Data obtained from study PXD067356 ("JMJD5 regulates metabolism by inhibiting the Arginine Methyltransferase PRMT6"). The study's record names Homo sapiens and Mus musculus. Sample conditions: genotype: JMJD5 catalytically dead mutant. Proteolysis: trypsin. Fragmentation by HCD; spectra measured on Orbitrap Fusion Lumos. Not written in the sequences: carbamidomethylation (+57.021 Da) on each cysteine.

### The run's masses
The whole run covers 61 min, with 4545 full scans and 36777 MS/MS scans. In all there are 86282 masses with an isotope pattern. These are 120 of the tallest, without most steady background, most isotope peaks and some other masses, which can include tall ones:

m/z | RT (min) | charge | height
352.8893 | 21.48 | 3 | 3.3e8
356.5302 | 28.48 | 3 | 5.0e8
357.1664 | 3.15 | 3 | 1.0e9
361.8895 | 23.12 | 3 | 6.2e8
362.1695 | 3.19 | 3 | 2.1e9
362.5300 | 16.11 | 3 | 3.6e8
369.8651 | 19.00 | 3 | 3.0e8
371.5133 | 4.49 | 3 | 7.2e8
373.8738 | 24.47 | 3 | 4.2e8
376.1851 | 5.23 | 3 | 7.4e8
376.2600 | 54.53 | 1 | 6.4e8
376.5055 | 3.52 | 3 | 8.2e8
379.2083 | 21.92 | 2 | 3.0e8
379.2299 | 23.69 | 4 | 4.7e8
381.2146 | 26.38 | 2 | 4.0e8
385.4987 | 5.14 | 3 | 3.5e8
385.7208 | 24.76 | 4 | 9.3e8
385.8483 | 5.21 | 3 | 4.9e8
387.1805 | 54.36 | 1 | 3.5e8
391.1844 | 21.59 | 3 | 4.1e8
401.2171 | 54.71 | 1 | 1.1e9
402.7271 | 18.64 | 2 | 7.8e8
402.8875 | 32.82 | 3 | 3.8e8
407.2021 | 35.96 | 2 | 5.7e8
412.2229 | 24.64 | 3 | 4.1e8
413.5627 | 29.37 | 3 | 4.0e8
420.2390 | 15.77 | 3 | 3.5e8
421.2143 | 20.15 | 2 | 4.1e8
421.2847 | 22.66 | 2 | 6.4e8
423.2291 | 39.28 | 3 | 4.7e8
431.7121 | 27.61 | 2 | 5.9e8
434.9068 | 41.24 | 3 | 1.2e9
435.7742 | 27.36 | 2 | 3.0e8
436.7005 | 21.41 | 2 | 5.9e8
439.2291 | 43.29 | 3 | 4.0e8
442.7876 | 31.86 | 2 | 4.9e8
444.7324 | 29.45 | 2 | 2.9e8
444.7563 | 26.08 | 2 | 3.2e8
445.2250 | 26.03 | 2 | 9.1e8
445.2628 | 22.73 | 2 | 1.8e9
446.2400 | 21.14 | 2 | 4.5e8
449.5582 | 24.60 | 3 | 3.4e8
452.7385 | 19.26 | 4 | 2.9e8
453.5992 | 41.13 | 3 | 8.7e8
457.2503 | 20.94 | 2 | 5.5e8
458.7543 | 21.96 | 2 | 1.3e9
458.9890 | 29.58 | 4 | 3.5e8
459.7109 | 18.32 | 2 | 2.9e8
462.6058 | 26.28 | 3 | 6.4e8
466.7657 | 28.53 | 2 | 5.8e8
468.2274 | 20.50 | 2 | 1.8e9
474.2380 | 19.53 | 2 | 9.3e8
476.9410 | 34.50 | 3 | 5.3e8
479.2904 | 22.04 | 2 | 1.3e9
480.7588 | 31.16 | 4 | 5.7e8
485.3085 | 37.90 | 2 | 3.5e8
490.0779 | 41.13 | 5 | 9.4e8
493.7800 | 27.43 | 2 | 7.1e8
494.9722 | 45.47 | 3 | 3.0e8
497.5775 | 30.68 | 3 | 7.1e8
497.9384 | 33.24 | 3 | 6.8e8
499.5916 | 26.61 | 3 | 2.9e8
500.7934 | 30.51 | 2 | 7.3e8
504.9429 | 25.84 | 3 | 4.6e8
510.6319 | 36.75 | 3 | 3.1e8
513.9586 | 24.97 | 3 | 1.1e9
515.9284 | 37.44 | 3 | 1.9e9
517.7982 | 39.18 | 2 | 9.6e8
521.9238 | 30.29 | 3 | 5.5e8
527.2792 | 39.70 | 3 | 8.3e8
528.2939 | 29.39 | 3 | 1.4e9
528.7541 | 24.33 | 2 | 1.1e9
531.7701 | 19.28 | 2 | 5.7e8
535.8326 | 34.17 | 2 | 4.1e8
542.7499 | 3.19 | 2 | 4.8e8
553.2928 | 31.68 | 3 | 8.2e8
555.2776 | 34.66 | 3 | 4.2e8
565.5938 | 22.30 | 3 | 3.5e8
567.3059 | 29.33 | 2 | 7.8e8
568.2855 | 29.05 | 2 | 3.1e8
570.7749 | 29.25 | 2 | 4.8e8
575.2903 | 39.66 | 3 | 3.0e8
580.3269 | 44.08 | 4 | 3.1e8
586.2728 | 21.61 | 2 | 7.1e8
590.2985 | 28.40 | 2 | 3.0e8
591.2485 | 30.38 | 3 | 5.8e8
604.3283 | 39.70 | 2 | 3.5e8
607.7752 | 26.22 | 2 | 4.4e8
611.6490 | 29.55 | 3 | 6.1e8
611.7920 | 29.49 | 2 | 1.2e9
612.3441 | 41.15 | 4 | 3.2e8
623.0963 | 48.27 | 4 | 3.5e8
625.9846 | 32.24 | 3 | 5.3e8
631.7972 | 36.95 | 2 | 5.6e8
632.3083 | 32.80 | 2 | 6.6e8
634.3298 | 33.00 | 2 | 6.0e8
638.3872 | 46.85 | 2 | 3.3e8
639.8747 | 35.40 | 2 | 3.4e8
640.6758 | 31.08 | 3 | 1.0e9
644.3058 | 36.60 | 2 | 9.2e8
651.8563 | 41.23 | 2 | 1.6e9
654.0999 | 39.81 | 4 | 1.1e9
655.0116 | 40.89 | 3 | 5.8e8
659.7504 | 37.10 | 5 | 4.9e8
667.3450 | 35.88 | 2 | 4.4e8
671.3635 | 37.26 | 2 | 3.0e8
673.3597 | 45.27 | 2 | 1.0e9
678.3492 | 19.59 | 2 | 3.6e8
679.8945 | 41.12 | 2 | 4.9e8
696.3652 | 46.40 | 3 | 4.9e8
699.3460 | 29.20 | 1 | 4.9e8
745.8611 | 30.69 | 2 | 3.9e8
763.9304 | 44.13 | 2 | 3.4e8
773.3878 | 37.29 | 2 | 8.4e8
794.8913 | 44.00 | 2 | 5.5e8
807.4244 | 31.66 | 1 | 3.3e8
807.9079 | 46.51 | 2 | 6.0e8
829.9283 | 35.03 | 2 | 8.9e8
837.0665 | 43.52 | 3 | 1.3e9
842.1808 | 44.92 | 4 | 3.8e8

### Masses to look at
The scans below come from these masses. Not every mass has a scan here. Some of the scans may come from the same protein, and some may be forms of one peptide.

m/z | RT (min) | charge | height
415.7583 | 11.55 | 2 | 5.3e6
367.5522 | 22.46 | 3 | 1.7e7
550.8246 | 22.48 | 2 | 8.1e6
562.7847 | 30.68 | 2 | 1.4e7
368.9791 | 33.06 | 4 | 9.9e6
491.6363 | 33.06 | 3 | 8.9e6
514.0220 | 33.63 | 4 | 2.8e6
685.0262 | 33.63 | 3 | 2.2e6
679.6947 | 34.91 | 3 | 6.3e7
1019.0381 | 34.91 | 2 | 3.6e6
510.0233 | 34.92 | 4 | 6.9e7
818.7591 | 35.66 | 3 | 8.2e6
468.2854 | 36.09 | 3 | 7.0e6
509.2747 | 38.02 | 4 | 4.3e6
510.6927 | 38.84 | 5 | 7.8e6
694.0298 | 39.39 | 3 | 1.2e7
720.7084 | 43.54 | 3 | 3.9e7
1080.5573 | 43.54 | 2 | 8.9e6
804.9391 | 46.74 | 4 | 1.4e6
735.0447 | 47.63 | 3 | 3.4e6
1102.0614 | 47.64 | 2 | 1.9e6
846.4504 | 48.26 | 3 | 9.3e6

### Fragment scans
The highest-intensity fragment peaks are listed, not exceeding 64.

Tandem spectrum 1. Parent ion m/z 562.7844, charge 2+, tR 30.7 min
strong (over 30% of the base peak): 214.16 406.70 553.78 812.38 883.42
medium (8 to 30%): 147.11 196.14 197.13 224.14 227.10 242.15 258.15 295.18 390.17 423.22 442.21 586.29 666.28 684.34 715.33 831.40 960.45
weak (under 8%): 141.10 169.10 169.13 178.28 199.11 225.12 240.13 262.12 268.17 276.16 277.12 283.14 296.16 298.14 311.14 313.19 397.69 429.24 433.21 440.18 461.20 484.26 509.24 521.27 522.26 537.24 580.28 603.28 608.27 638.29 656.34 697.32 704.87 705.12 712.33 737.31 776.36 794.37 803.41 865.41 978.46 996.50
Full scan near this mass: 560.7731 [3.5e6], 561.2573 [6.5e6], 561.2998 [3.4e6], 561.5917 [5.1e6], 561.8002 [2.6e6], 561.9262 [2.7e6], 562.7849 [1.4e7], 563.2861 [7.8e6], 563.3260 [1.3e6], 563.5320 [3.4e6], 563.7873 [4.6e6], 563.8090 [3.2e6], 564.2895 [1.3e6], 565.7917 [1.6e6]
Candidate: QIAPEYFEK [99%]
Peak assignments: {"int. AP-CO": 141.10, "y1": 147.11, "int. AP": 169.10, "int. PE-CO": 199.11, "a2": 214.16, "b2-H2O": 224.14, "b2-NH3": 225.12, "int. PE": 227.10, "b2": 242.15, "y2-H2O": 258.15, "y2": 276.16, "int. FE": 277.12, "int. YF-CO": 283.14, "b3-H2O": 295.18, "b3-NH3": 296.16, "int. APE": 298.14, "int. YF": 311.14, "b3": 313.19, "int. PEY": 390.17, "y6-H2O++": 397.69, "y6++": 406.70, "y3": 423.22, "y7-H2O++": 433.21, "int. EYF": 440.18, "y7++": 442.21, "int. APEY": 461.20, "b5-H2O": 521.27, "b5-NH3": 522.26, "int. PEYF": 537.24, "precursor-H2O++": 553.78, "y4": 586.29, "int. PEYFE": 666.28, "b6-H2O": 684.34, "y5-H2O": 697.32, "y5": 715.33, "y6-H2O": 794.37, "y6": 812.38, "b7-H2O": 831.40, "y7-H2O": 865.41, "y7": 883.42, "b8-H2O": 960.45, "b8": 978.46, "y8": 996.50}

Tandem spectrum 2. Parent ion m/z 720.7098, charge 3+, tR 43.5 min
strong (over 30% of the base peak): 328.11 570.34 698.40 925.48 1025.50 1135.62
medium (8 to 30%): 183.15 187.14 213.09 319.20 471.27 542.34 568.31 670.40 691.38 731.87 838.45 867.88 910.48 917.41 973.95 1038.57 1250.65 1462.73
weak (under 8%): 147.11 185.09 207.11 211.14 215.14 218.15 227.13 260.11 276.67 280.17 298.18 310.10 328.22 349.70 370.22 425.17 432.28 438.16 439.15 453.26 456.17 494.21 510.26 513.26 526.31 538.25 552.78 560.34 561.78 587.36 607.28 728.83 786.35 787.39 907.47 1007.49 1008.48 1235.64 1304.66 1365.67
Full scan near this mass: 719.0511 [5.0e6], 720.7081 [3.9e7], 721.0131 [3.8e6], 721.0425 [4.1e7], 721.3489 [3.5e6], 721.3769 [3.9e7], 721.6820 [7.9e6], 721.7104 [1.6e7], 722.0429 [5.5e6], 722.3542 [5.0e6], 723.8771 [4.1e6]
Candidate: RNVTVQPDDPISFMQLTAK [99%]
Peak assignments: {"y1": 147.11, "int. PI-CO": 183.15, "int. PD-CO": 185.09, "int. LT-CO": 187.14, "int. PI": 211.14, "int. PD": 213.09, "int. LT": 215.14, "y2": 218.15, "b4-H2O++": 227.13, "int. MQ": 260.11, "b5-H2O++": 276.67, "int. PIS-H2O": 280.17, "int. PIS": 298.18, "y3": 319.20, "int. PDD": 328.11, "b6++": 349.70, "b3": 370.22, "int. PDDP": 425.17, "y4": 432.28, "b4-H2O": 453.26, "int. QPDD": 456.17, "b4": 471.27, "int. SFMQ": 494.21, "b9++": 513.26, "int. PDDPI": 538.25, "a5": 542.34, "b10-H2O++": 552.78, "y5": 560.34, "b10++": 561.78, "y10++": 568.31, "b5": 570.34, "a6": 670.40, "y6": 691.38, "b6": 698.40, "y13++": 731.87, "y7": 838.45, "y8-H2O": 907.47, "b8": 910.48, "y8": 925.48, "b9-NH3": 1008.48, "b9": 1025.50, "y9": 1038.57, "y10": 1135.62, "b11": 1235.64, "y11": 1250.65, "b12-H2O": 1304.66, "y12": 1365.67, "y13": 1462.73}

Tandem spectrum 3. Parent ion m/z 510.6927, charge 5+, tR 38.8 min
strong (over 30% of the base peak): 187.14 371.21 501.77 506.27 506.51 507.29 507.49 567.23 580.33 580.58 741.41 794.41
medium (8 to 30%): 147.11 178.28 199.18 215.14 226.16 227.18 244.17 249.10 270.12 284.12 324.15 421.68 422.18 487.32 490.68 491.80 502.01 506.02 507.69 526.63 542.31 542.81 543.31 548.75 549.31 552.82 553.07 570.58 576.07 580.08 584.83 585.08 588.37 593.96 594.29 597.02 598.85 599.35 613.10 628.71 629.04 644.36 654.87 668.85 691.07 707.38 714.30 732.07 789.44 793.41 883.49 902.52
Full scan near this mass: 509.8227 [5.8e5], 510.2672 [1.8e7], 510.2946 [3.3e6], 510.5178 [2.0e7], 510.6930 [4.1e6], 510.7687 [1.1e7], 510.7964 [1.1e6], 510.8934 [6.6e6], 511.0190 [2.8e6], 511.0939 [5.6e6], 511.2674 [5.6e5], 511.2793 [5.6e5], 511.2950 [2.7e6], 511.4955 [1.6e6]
Candidate: TLQHWPHIIRIGDLKPTGEIPK [90%]
Peak assignments: {"y1": 147.11, "a2": 187.14, "b2": 215.14, "y2-H2O": 226.16, "y2": 244.17, "y7++": 371.21, "y9++": 491.80, "precursor-NH3^5": 507.29, "precursor-NH3^5 M+1": 507.49, "precursor-NH3^5 M+2": 507.69, "y5": 543.31, "y17+++": 628.71, "y17+++ M+1": 629.04, "y6": 644.36, "y7": 741.41}

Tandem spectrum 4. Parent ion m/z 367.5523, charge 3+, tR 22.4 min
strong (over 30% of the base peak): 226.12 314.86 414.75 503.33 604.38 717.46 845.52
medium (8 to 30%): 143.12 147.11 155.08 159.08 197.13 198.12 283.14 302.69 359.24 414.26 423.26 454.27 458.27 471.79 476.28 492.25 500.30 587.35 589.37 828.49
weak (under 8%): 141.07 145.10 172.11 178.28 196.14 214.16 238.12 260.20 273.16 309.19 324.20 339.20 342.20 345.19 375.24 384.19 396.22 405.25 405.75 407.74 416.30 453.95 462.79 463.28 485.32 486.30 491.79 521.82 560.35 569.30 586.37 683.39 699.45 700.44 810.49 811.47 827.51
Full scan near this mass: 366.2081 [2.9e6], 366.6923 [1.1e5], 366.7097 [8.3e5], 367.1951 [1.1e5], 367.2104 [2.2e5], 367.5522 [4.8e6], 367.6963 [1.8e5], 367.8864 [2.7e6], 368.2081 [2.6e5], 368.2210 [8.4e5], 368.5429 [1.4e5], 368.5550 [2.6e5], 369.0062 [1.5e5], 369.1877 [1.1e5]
Candidate: TGPQLTSRIK [99%]
Peak assignments: {"b2-H2O": 141.07, "y1": 147.11, "int. GP": 155.08, "b2": 159.08, "int. PQ-CO": 198.12, "int. PQ": 226.12, "b3-H2O": 238.12, "y2": 260.20, "int. GPQ": 283.14, "y5++": 302.69, "y8+++": 314.86, "int. PQL": 339.20, "int. TSR": 345.19, "y6++": 359.24, "b4": 384.19, "int. GPQL": 396.22, "y7-H2O++": 414.26, "y7-NH3++": 414.75, "y3": 416.30, "y7++": 423.26, "int. LTSR": 458.27, "y8-H2O++": 462.79, "y8-NH3++": 463.28, "y8++": 471.79, "y4-H2O": 485.32, "y4-NH3": 486.30, "y9-NH3++": 491.79, "y9++": 500.30, "y4": 503.33, "y5-H2O": 586.37, "y5-NH3": 587.35, "y5": 604.38, "int. PQLTSR": 683.39, "y6-H2O": 699.45, "y6-NH3": 700.44, "y6": 717.46, "y7-H2O": 827.51, "y7-NH3": 828.49, "y7": 845.52}

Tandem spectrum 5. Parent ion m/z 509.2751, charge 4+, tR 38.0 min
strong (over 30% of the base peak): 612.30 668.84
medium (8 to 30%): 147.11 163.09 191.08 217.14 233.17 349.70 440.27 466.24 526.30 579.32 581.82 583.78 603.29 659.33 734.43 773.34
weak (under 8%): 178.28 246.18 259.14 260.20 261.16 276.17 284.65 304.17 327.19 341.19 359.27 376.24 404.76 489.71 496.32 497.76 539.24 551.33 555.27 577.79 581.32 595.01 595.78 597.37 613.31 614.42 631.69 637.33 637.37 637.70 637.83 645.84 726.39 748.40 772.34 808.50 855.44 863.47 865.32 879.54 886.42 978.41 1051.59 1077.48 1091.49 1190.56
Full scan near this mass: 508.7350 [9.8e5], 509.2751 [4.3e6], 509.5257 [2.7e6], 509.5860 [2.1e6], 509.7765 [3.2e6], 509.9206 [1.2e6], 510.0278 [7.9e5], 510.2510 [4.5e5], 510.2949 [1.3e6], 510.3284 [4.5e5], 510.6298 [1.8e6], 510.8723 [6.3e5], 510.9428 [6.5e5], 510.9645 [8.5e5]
Candidate: LTHNLFEQGDAGHLQLLK [99%]
Peak assignments: {"y1": 147.11, "y2": 260.20, "y6++": 376.24, "y7++": 404.76, "y8++": 440.27, "b4": 466.24, "y10++": 526.30, "a5": 551.33, "b5": 579.32, "y11-H2O++": 581.32, "y11-NH3++": 581.82, "y5": 614.42, "y12-H2O++": 645.84, "b6": 726.39, "y7": 808.50, "b7": 855.44, "y8": 879.54, "y10": 1051.59}

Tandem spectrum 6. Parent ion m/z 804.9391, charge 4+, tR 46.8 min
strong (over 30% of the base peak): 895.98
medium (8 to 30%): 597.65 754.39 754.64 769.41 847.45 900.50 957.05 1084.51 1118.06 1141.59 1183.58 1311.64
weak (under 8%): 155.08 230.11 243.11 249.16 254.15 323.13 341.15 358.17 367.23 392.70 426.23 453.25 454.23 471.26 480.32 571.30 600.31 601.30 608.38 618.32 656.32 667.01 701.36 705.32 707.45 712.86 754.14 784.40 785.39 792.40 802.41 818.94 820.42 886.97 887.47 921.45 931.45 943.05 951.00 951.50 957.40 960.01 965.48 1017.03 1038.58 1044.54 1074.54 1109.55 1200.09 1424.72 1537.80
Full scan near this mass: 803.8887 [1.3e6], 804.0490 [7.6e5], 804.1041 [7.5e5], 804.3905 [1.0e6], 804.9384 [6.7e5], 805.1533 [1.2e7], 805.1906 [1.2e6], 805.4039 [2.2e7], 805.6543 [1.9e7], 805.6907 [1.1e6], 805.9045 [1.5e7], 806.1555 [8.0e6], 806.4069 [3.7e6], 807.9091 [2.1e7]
Candidate: YIQQTKPLTLERTINLYPLTNYTFGTK [60%]
Peak assignments: {"a2": 249.16, "y10++": 571.30, "b15++": 900.50, "y8": 931.45, "b16++": 957.05, "b17++": 1038.58, "y9": 1044.54, "y10": 1141.59}

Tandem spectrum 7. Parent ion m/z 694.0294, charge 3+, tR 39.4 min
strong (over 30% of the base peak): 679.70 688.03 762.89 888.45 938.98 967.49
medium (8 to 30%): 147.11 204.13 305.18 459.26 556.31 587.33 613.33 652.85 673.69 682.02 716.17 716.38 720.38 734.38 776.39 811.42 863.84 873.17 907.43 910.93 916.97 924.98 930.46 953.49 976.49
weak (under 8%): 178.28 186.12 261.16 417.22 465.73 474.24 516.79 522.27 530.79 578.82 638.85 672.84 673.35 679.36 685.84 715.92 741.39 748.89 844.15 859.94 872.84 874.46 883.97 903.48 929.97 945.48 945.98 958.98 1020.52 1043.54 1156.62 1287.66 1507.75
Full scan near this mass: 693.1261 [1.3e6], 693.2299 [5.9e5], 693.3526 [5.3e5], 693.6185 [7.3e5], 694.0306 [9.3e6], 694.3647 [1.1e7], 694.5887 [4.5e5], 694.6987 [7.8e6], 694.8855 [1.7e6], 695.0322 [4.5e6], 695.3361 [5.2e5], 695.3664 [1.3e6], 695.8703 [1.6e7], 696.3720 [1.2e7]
Candidate: (carb)-NRSLYRNILMYGPPGTGK [25%]
Peak assignments: {"y1": 147.11, "y2-H2O": 186.12, "y2": 204.13, "y3": 305.18, "b6++": 417.22, "y5": 459.26, "b7-NH3++": 465.73, "b7++": 474.24, "b8-NH3++": 522.27, "b8++": 530.79, "y6": 556.31, "b9-NH3++": 578.82, "b9++": 587.33, "y7": 613.33, "b10++": 652.85, "precursor-H2O+++": 688.03, "b11++": 734.38, "b12++": 762.89, "y8": 776.39, "b13++": 811.42, "b14++": 859.94, "y16++": 883.97, "b15++": 888.45, "y9": 907.43, "b16-H2O++": 929.97, "b7-NH3": 930.46, "b16++": 938.98, "b17-NH3++": 958.98, "b17++": 967.49, "y10": 1020.52, "b8-NH3": 1043.54, "b9-NH3": 1156.62, "b10-NH3": 1287.66, "b12-NH3": 1507.75}

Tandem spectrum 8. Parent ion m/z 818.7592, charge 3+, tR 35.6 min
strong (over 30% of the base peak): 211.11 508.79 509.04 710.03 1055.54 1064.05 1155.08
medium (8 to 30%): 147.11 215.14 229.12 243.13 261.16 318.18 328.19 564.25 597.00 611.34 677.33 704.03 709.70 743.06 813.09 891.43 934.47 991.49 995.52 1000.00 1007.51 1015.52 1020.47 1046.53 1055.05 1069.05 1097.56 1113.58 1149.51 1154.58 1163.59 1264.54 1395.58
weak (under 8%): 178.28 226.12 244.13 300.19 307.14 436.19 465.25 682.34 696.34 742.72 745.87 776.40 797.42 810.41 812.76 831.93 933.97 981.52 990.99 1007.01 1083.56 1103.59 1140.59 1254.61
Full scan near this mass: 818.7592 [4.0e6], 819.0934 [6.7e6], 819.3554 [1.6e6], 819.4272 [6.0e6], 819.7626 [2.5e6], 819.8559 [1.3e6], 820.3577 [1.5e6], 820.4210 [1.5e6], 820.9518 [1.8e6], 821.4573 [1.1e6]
Candidate: (ac)-SVVPPNRSQTGWPRGVTQFGNK [90%]
Peak assignments: {"y1": 147.11, "b2-H2O": 211.11, "b2": 229.12, "y2-NH3": 244.13, "y2": 261.16, "a3": 300.19, "y3": 318.18, "b3": 328.19, "y4": 465.25, "y6-NH3": 677.33, "y19+++": 709.70, "y19+++ M+1": 710.03, "y20+++": 742.72, "y20+++ M+1": 743.06, "precursor-H2O+++": 812.76, "precursor-NH3+++": 813.09, "y15++": 831.93, "b18++": 995.52, "y18-NH3++": 1007.01, "y18-NH3++ M+1": 1007.51, "y18++": 1015.52, "y19-H2O++": 1055.05, "y19-NH3++": 1055.54, "y19++": 1064.05, "b19++": 1069.05, "b20++": 1097.56, "y10": 1103.59, "y20++": 1113.58, "b21++": 1154.58, "b21++ M+1": 1155.08}

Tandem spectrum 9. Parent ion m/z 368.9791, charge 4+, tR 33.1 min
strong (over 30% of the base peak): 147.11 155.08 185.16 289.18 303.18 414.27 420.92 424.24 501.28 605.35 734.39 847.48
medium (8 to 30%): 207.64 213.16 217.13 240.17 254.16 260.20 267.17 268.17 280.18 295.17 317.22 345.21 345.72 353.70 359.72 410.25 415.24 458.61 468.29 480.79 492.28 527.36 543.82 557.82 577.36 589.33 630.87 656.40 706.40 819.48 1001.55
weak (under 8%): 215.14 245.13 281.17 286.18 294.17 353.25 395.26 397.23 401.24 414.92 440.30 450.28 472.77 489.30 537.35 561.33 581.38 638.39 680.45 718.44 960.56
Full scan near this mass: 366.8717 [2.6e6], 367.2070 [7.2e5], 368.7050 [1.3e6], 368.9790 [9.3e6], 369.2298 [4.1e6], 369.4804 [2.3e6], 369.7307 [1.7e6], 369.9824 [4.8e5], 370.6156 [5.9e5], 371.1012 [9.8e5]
Candidate: VIPRLTHELPGIK [99%]
Peak assignments: {"y1": 147.11, "a2": 185.16, "y4++": 207.64, "b2": 213.16, "y2": 260.20, "int. LPG": 268.17, "y3": 317.22, "y7++": 397.23, "y4": 414.27, "y11+++": 420.92, "y12+++": 458.61, "int. PRLT": 468.29, "y5": 527.36, "int. PRLTH": 605.35, "y11++": 630.87, "y6-H2O": 638.39, "y6": 656.40, "b6": 680.45, "int. PRLTHE": 734.39}

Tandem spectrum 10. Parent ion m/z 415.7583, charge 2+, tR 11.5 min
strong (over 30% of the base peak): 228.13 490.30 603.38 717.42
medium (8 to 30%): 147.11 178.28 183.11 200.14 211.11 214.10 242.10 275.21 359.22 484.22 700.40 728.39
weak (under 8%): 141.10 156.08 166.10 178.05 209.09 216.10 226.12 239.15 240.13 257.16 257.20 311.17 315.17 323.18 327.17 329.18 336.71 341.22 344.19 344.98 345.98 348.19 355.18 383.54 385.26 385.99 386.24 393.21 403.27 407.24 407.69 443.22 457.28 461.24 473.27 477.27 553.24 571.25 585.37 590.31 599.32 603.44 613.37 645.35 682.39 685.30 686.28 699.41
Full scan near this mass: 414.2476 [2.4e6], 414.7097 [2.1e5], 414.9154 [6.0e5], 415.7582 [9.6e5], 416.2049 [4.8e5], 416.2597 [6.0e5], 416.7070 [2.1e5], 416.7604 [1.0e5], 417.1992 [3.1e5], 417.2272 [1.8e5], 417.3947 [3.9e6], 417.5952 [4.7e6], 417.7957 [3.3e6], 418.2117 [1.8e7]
Candidate: INLSQKK [99%]
Peak assignments: {"y1": 147.11, "a2": 200.14, "b2-NH3": 211.11, "int. SQ": 216.10, "b2": 228.13, "int. QK": 257.16, "y2-H2O": 257.20, "y2": 275.21, "int. LSQ-H2O": 311.17, "int. NLS": 315.17, "int. LSQ": 329.18, "b3": 341.22, "int. SQK": 344.19, "y6++": 359.22, "y3-H2O": 385.26, "y3-NH3": 386.24, "y3": 403.27, "precursor-NH3++": 407.24, "int. NLSQ": 443.22, "int. LSQK": 457.28, "y4-NH3": 473.27, "y4": 490.30, "y5-H2O": 585.37, "y5": 603.38, "y6-H2O": 699.41, "y6-NH3": 700.40, "y6": 717.42}

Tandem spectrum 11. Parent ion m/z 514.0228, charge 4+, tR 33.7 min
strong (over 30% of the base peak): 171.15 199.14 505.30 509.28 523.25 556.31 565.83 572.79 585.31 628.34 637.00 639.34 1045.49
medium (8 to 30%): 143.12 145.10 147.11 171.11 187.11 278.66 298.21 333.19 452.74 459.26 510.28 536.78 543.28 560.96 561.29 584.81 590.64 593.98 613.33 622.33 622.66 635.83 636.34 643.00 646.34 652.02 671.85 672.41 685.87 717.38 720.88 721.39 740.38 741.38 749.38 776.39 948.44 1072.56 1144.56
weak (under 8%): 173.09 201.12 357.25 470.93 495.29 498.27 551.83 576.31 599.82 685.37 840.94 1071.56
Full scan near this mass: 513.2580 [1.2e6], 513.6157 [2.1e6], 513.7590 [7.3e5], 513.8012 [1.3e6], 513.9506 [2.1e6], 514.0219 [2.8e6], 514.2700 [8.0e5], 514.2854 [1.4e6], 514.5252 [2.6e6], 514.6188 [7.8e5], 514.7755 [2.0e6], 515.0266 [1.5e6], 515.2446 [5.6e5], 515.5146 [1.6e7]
Candidate: NRSLYRNILM(ox)YGPPGTGK [90%]
Peak assignments: {"y1": 147.11, "y4-NH3++": 173.09, "y2-NH3": 187.11, "y6++": 278.66, "b7++": 452.74, "y5": 459.26, "b8++": 509.28, "y6": 556.31, "b9++": 565.83, "y7": 613.33, "b10++": 639.34, "b12-H2O++": 740.38, "b12++": 749.38, "y8": 776.39}

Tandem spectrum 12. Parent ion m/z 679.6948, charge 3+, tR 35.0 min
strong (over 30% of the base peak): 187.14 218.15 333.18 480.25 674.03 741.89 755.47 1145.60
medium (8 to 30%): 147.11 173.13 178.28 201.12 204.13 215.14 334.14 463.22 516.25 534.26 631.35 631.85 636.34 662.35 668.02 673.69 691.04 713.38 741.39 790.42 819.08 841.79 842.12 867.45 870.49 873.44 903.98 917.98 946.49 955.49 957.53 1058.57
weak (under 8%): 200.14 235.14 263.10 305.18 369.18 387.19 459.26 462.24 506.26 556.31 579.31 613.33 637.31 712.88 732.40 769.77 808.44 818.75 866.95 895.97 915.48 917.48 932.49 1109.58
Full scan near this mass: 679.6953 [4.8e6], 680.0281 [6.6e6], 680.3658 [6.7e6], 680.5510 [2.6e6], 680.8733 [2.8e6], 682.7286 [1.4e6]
Compared with scan 11, this peptide measures about 16.00 Da lighter. Shared peaks include scan 11's y1, y5, y6 and y7. Moved by the same mass, divided by the ion's charge: scan 11's b10++ to 631.35, b12++ to 741.39.
Candidate: NRSLYRNILMYGPPGTGK [90%]
Peak assignments: {"y1": 147.11, "y2": 204.13, "y3": 305.18, "y5": 459.26, "y6": 556.31, "y7": 613.33, "b10++": 631.35, "b10++ M+1": 631.85, "precursor-H2O+++": 673.69, "precursor-NH3+++": 674.03, "b11++": 712.88, "b11++ M+1": 713.38, "b12++": 741.39, "b15++": 866.95, "b16++": 917.48}

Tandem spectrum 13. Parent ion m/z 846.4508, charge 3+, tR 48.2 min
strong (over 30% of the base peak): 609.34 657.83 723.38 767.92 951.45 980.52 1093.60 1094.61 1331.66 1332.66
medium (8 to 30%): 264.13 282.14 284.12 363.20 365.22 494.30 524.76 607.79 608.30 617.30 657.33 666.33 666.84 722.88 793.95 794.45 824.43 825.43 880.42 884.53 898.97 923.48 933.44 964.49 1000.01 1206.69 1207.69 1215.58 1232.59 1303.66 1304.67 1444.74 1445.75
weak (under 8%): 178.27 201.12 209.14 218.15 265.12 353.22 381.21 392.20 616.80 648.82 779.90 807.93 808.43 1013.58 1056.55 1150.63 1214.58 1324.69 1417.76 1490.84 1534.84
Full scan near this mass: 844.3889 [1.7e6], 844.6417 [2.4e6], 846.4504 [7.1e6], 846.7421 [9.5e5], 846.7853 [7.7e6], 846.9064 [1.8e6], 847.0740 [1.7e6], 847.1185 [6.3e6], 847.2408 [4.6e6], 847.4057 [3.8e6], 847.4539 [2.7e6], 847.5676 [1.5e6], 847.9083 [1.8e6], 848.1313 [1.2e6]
Candidate: EYTTRTQAPPSVILGVTNPFFAK [99%]
Peak assignments: {"y2-NH3": 201.12, "y2": 218.15, "int. PPS-H2O": 264.13, "a2": 265.12, "int. PPS": 282.14, "y3": 365.22, "int. PPSV": 381.21, "int. PFF": 392.20, "int. PPSVI": 494.30, "b9++": 524.76, "b11-H2O++": 607.79, "b11-H2O++ M+1": 608.30, "y5": 609.34, "b11++": 616.80, "b11++ M+1": 617.30, "b12-H2O++": 657.33, "b12-H2O++ M+1": 657.83, "b12++": 666.33, "b12++ M+1": 666.84, "b13++": 722.88, "y6": 723.38, "y15++": 793.95, "b15++": 807.93, "b15++ M+1": 808.43, "y7": 824.43, "y7 M+1": 825.43, "b7": 880.42, "b8-H2O": 933.44, "b8": 951.45, "y9": 980.52, "y10": 1093.60, "y10 M+1": 1094.61, "y11": 1206.69, "y11 M+1": 1207.69, "b11-H2O": 1214.58, "b11-H2O M+1": 1215.58, "b11": 1232.59, "a12": 1303.66, "a12 M+1": 1304.67, "b12": 1331.66, "b12 M+1": 1332.66, "b13": 1444.74, "b13 M+1": 1445.75}

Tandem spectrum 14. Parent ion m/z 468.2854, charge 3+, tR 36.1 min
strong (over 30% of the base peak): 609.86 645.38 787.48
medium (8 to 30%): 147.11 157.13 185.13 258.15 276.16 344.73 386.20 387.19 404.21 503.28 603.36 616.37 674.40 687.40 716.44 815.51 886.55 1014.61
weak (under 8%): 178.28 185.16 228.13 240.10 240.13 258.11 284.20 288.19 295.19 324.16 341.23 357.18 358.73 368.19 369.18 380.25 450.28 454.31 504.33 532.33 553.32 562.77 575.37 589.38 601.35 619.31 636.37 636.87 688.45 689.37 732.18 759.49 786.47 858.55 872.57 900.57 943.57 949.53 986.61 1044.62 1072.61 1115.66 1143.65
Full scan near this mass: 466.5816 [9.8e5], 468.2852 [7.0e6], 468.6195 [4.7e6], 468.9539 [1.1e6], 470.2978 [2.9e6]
Candidate: IALRYVALVQEK [99%]
Peak assignments: {"y1": 147.11, "a2": 157.13, "b2": 185.13, "int. VQ": 228.13, "int. QE-H2O": 240.10, "int. QE": 258.11, "y2-H2O": 258.15, "y2": 276.16, "int. VAL": 284.20, "int. ALR": 341.23, "int. VQE": 357.18, "b6++": 358.73, "y3-H2O": 386.20, "y3-NH3": 387.19, "y3": 404.21, "b4": 454.31, "y4": 503.28, "int. LRYV": 532.33, "y9++": 553.32, "y10-NH3++": 601.35, "y10++": 609.86, "y5": 616.37, "y11-H2O++": 636.37, "y11-NH3++": 636.87, "y11++": 645.38, "y6": 687.40, "a6": 688.45, "b6": 716.44, "a7": 759.49, "y7": 786.47, "b7": 787.48, "a8": 872.57, "b8": 900.57, "y8": 949.53}

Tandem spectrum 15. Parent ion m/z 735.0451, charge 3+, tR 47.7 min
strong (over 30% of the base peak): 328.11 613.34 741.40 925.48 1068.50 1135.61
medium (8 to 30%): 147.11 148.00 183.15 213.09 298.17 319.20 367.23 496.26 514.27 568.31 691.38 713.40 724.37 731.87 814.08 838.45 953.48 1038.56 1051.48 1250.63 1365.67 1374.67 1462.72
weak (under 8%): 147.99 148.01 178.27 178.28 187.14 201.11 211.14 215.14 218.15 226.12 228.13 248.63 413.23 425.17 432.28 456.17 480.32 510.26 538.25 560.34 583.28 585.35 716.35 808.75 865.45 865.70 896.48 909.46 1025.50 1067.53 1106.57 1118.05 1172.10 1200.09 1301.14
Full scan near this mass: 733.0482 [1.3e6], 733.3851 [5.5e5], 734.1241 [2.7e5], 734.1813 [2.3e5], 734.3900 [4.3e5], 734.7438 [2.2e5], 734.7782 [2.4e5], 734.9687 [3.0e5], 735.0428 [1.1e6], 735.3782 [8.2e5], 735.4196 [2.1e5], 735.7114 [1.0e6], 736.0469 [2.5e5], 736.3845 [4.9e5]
Against scan 2, the neutral mass is about 43.01 Da heavier. Recurring here: that scan's y6, y8, y9, y10, y10++, y11, y13 and y13++. Moved by the same mass: scan 2's b3 to 413.23, b4 to 514.27, b5 to 613.34, b6 to 741.40, b8 to 953.48.
Candidate: (carb)-RNVTVQPDDPISFMQLTAK [85%]
Peak assignments: {"y1": 147.11, "int. PI-CO": 183.15, "int. LT-CO": 187.14, "int. PI": 211.14, "int. PD": 213.09, "int. LT": 215.14, "y2": 218.15, "int. QP": 226.12, "int. VQ": 228.13, "b4-H2O++": 248.63, "b5-H2O++": 298.17, "y3": 319.20, "int. PDD": 328.11, "b3": 413.23, "int. PDDP": 425.17, "y4": 432.28, "int. QPDD": 456.17, "b4-H2O": 496.26, "b4": 514.27, "int. PDDPI": 538.25, "y5": 560.34, "y10++": 568.31, "b10++": 583.28, "a5": 585.35, "b5": 613.34, "y6": 691.38, "a6": 713.40, "b6-NH3": 724.37, "y13++": 731.87, "b6": 741.40, "b7": 838.45, "y8": 925.48, "b8": 953.48, "y9": 1038.56, "b9-NH3": 1051.48, "b9": 1068.50, "y10": 1135.61, "y11": 1250.63, "b12": 1365.67, "y13": 1462.72}

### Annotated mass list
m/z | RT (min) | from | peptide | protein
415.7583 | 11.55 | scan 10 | INLSQKK | COPB1
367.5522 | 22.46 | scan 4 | TGPQLTSRIK | DENND6A
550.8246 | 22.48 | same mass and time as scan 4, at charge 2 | TGPQLTSRIK | DENND6A
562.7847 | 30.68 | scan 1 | QIAPEYFEK | DENND6A
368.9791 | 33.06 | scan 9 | VIPRLTHELPGIK | DNTTIP1
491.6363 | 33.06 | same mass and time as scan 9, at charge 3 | VIPRLTHELPGIK | DNTTIP1
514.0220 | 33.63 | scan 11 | NRSLYRNILM(ox)YGPPGTGK | ATAD3A
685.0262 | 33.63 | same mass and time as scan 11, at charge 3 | NRSLYRNILM(ox)YGPPGTGK | ATAD3A
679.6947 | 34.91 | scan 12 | NRSLYRNILMYGPPGTGK | ATAD3A
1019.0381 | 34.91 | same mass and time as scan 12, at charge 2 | NRSLYRNILMYGPPGTGK | ATAD3A
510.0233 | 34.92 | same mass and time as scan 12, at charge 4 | NRSLYRNILMYGPPGTGK | ATAD3A
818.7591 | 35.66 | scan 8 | (ac)-SVVPPNRSQTGWPRGVTQFGNK | NUDT21
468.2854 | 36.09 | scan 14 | IALRYVALVQEK | COPB1
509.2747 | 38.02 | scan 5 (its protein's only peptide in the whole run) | LTHNLFEQGDAGHLQLLK | CPLANE1 (rests on one peptide)
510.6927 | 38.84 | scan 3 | TLQHWPHIIRIGDLKPTGEIPK | DENND6A
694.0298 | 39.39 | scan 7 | (carb)-NRSLYRNILMYGPPGTGK (only a guess) | ATAD3A, if the peptide is right
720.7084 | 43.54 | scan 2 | RNVTVQPDDPISFMQLTAK | COPB1
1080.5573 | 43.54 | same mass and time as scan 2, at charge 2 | RNVTVQPDDPISFMQLTAK | COPB1
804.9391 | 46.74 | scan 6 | YIQQTKPLTLERTINLYPLTNYTFGTK (uncertain) | NUDT21, if the peptide is right
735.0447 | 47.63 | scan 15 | (carb)-RNVTVQPDDPISFMQLTAK | COPB1
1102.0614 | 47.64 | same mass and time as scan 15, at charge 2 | (carb)-RNVTVQPDDPISFMQLTAK | COPB1
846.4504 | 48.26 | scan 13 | EYTTRTQAPPSVILGVTNPFFAK | DENND6A

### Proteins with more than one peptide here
- Scans 1, 3, 4 and 13: 4 peptides of Protein DENND6A (DENND6A, Q8IWF6). These scans cover residues 191-199, 338-382 and 489-498 of its 608 residues.
- Scans 2, 10, 14 and 15: 3 peptides of Coatomer subunit beta (COPB1, P53618). These scans cover residues 564-575, 661-679 and 944-950 of its 953 residues.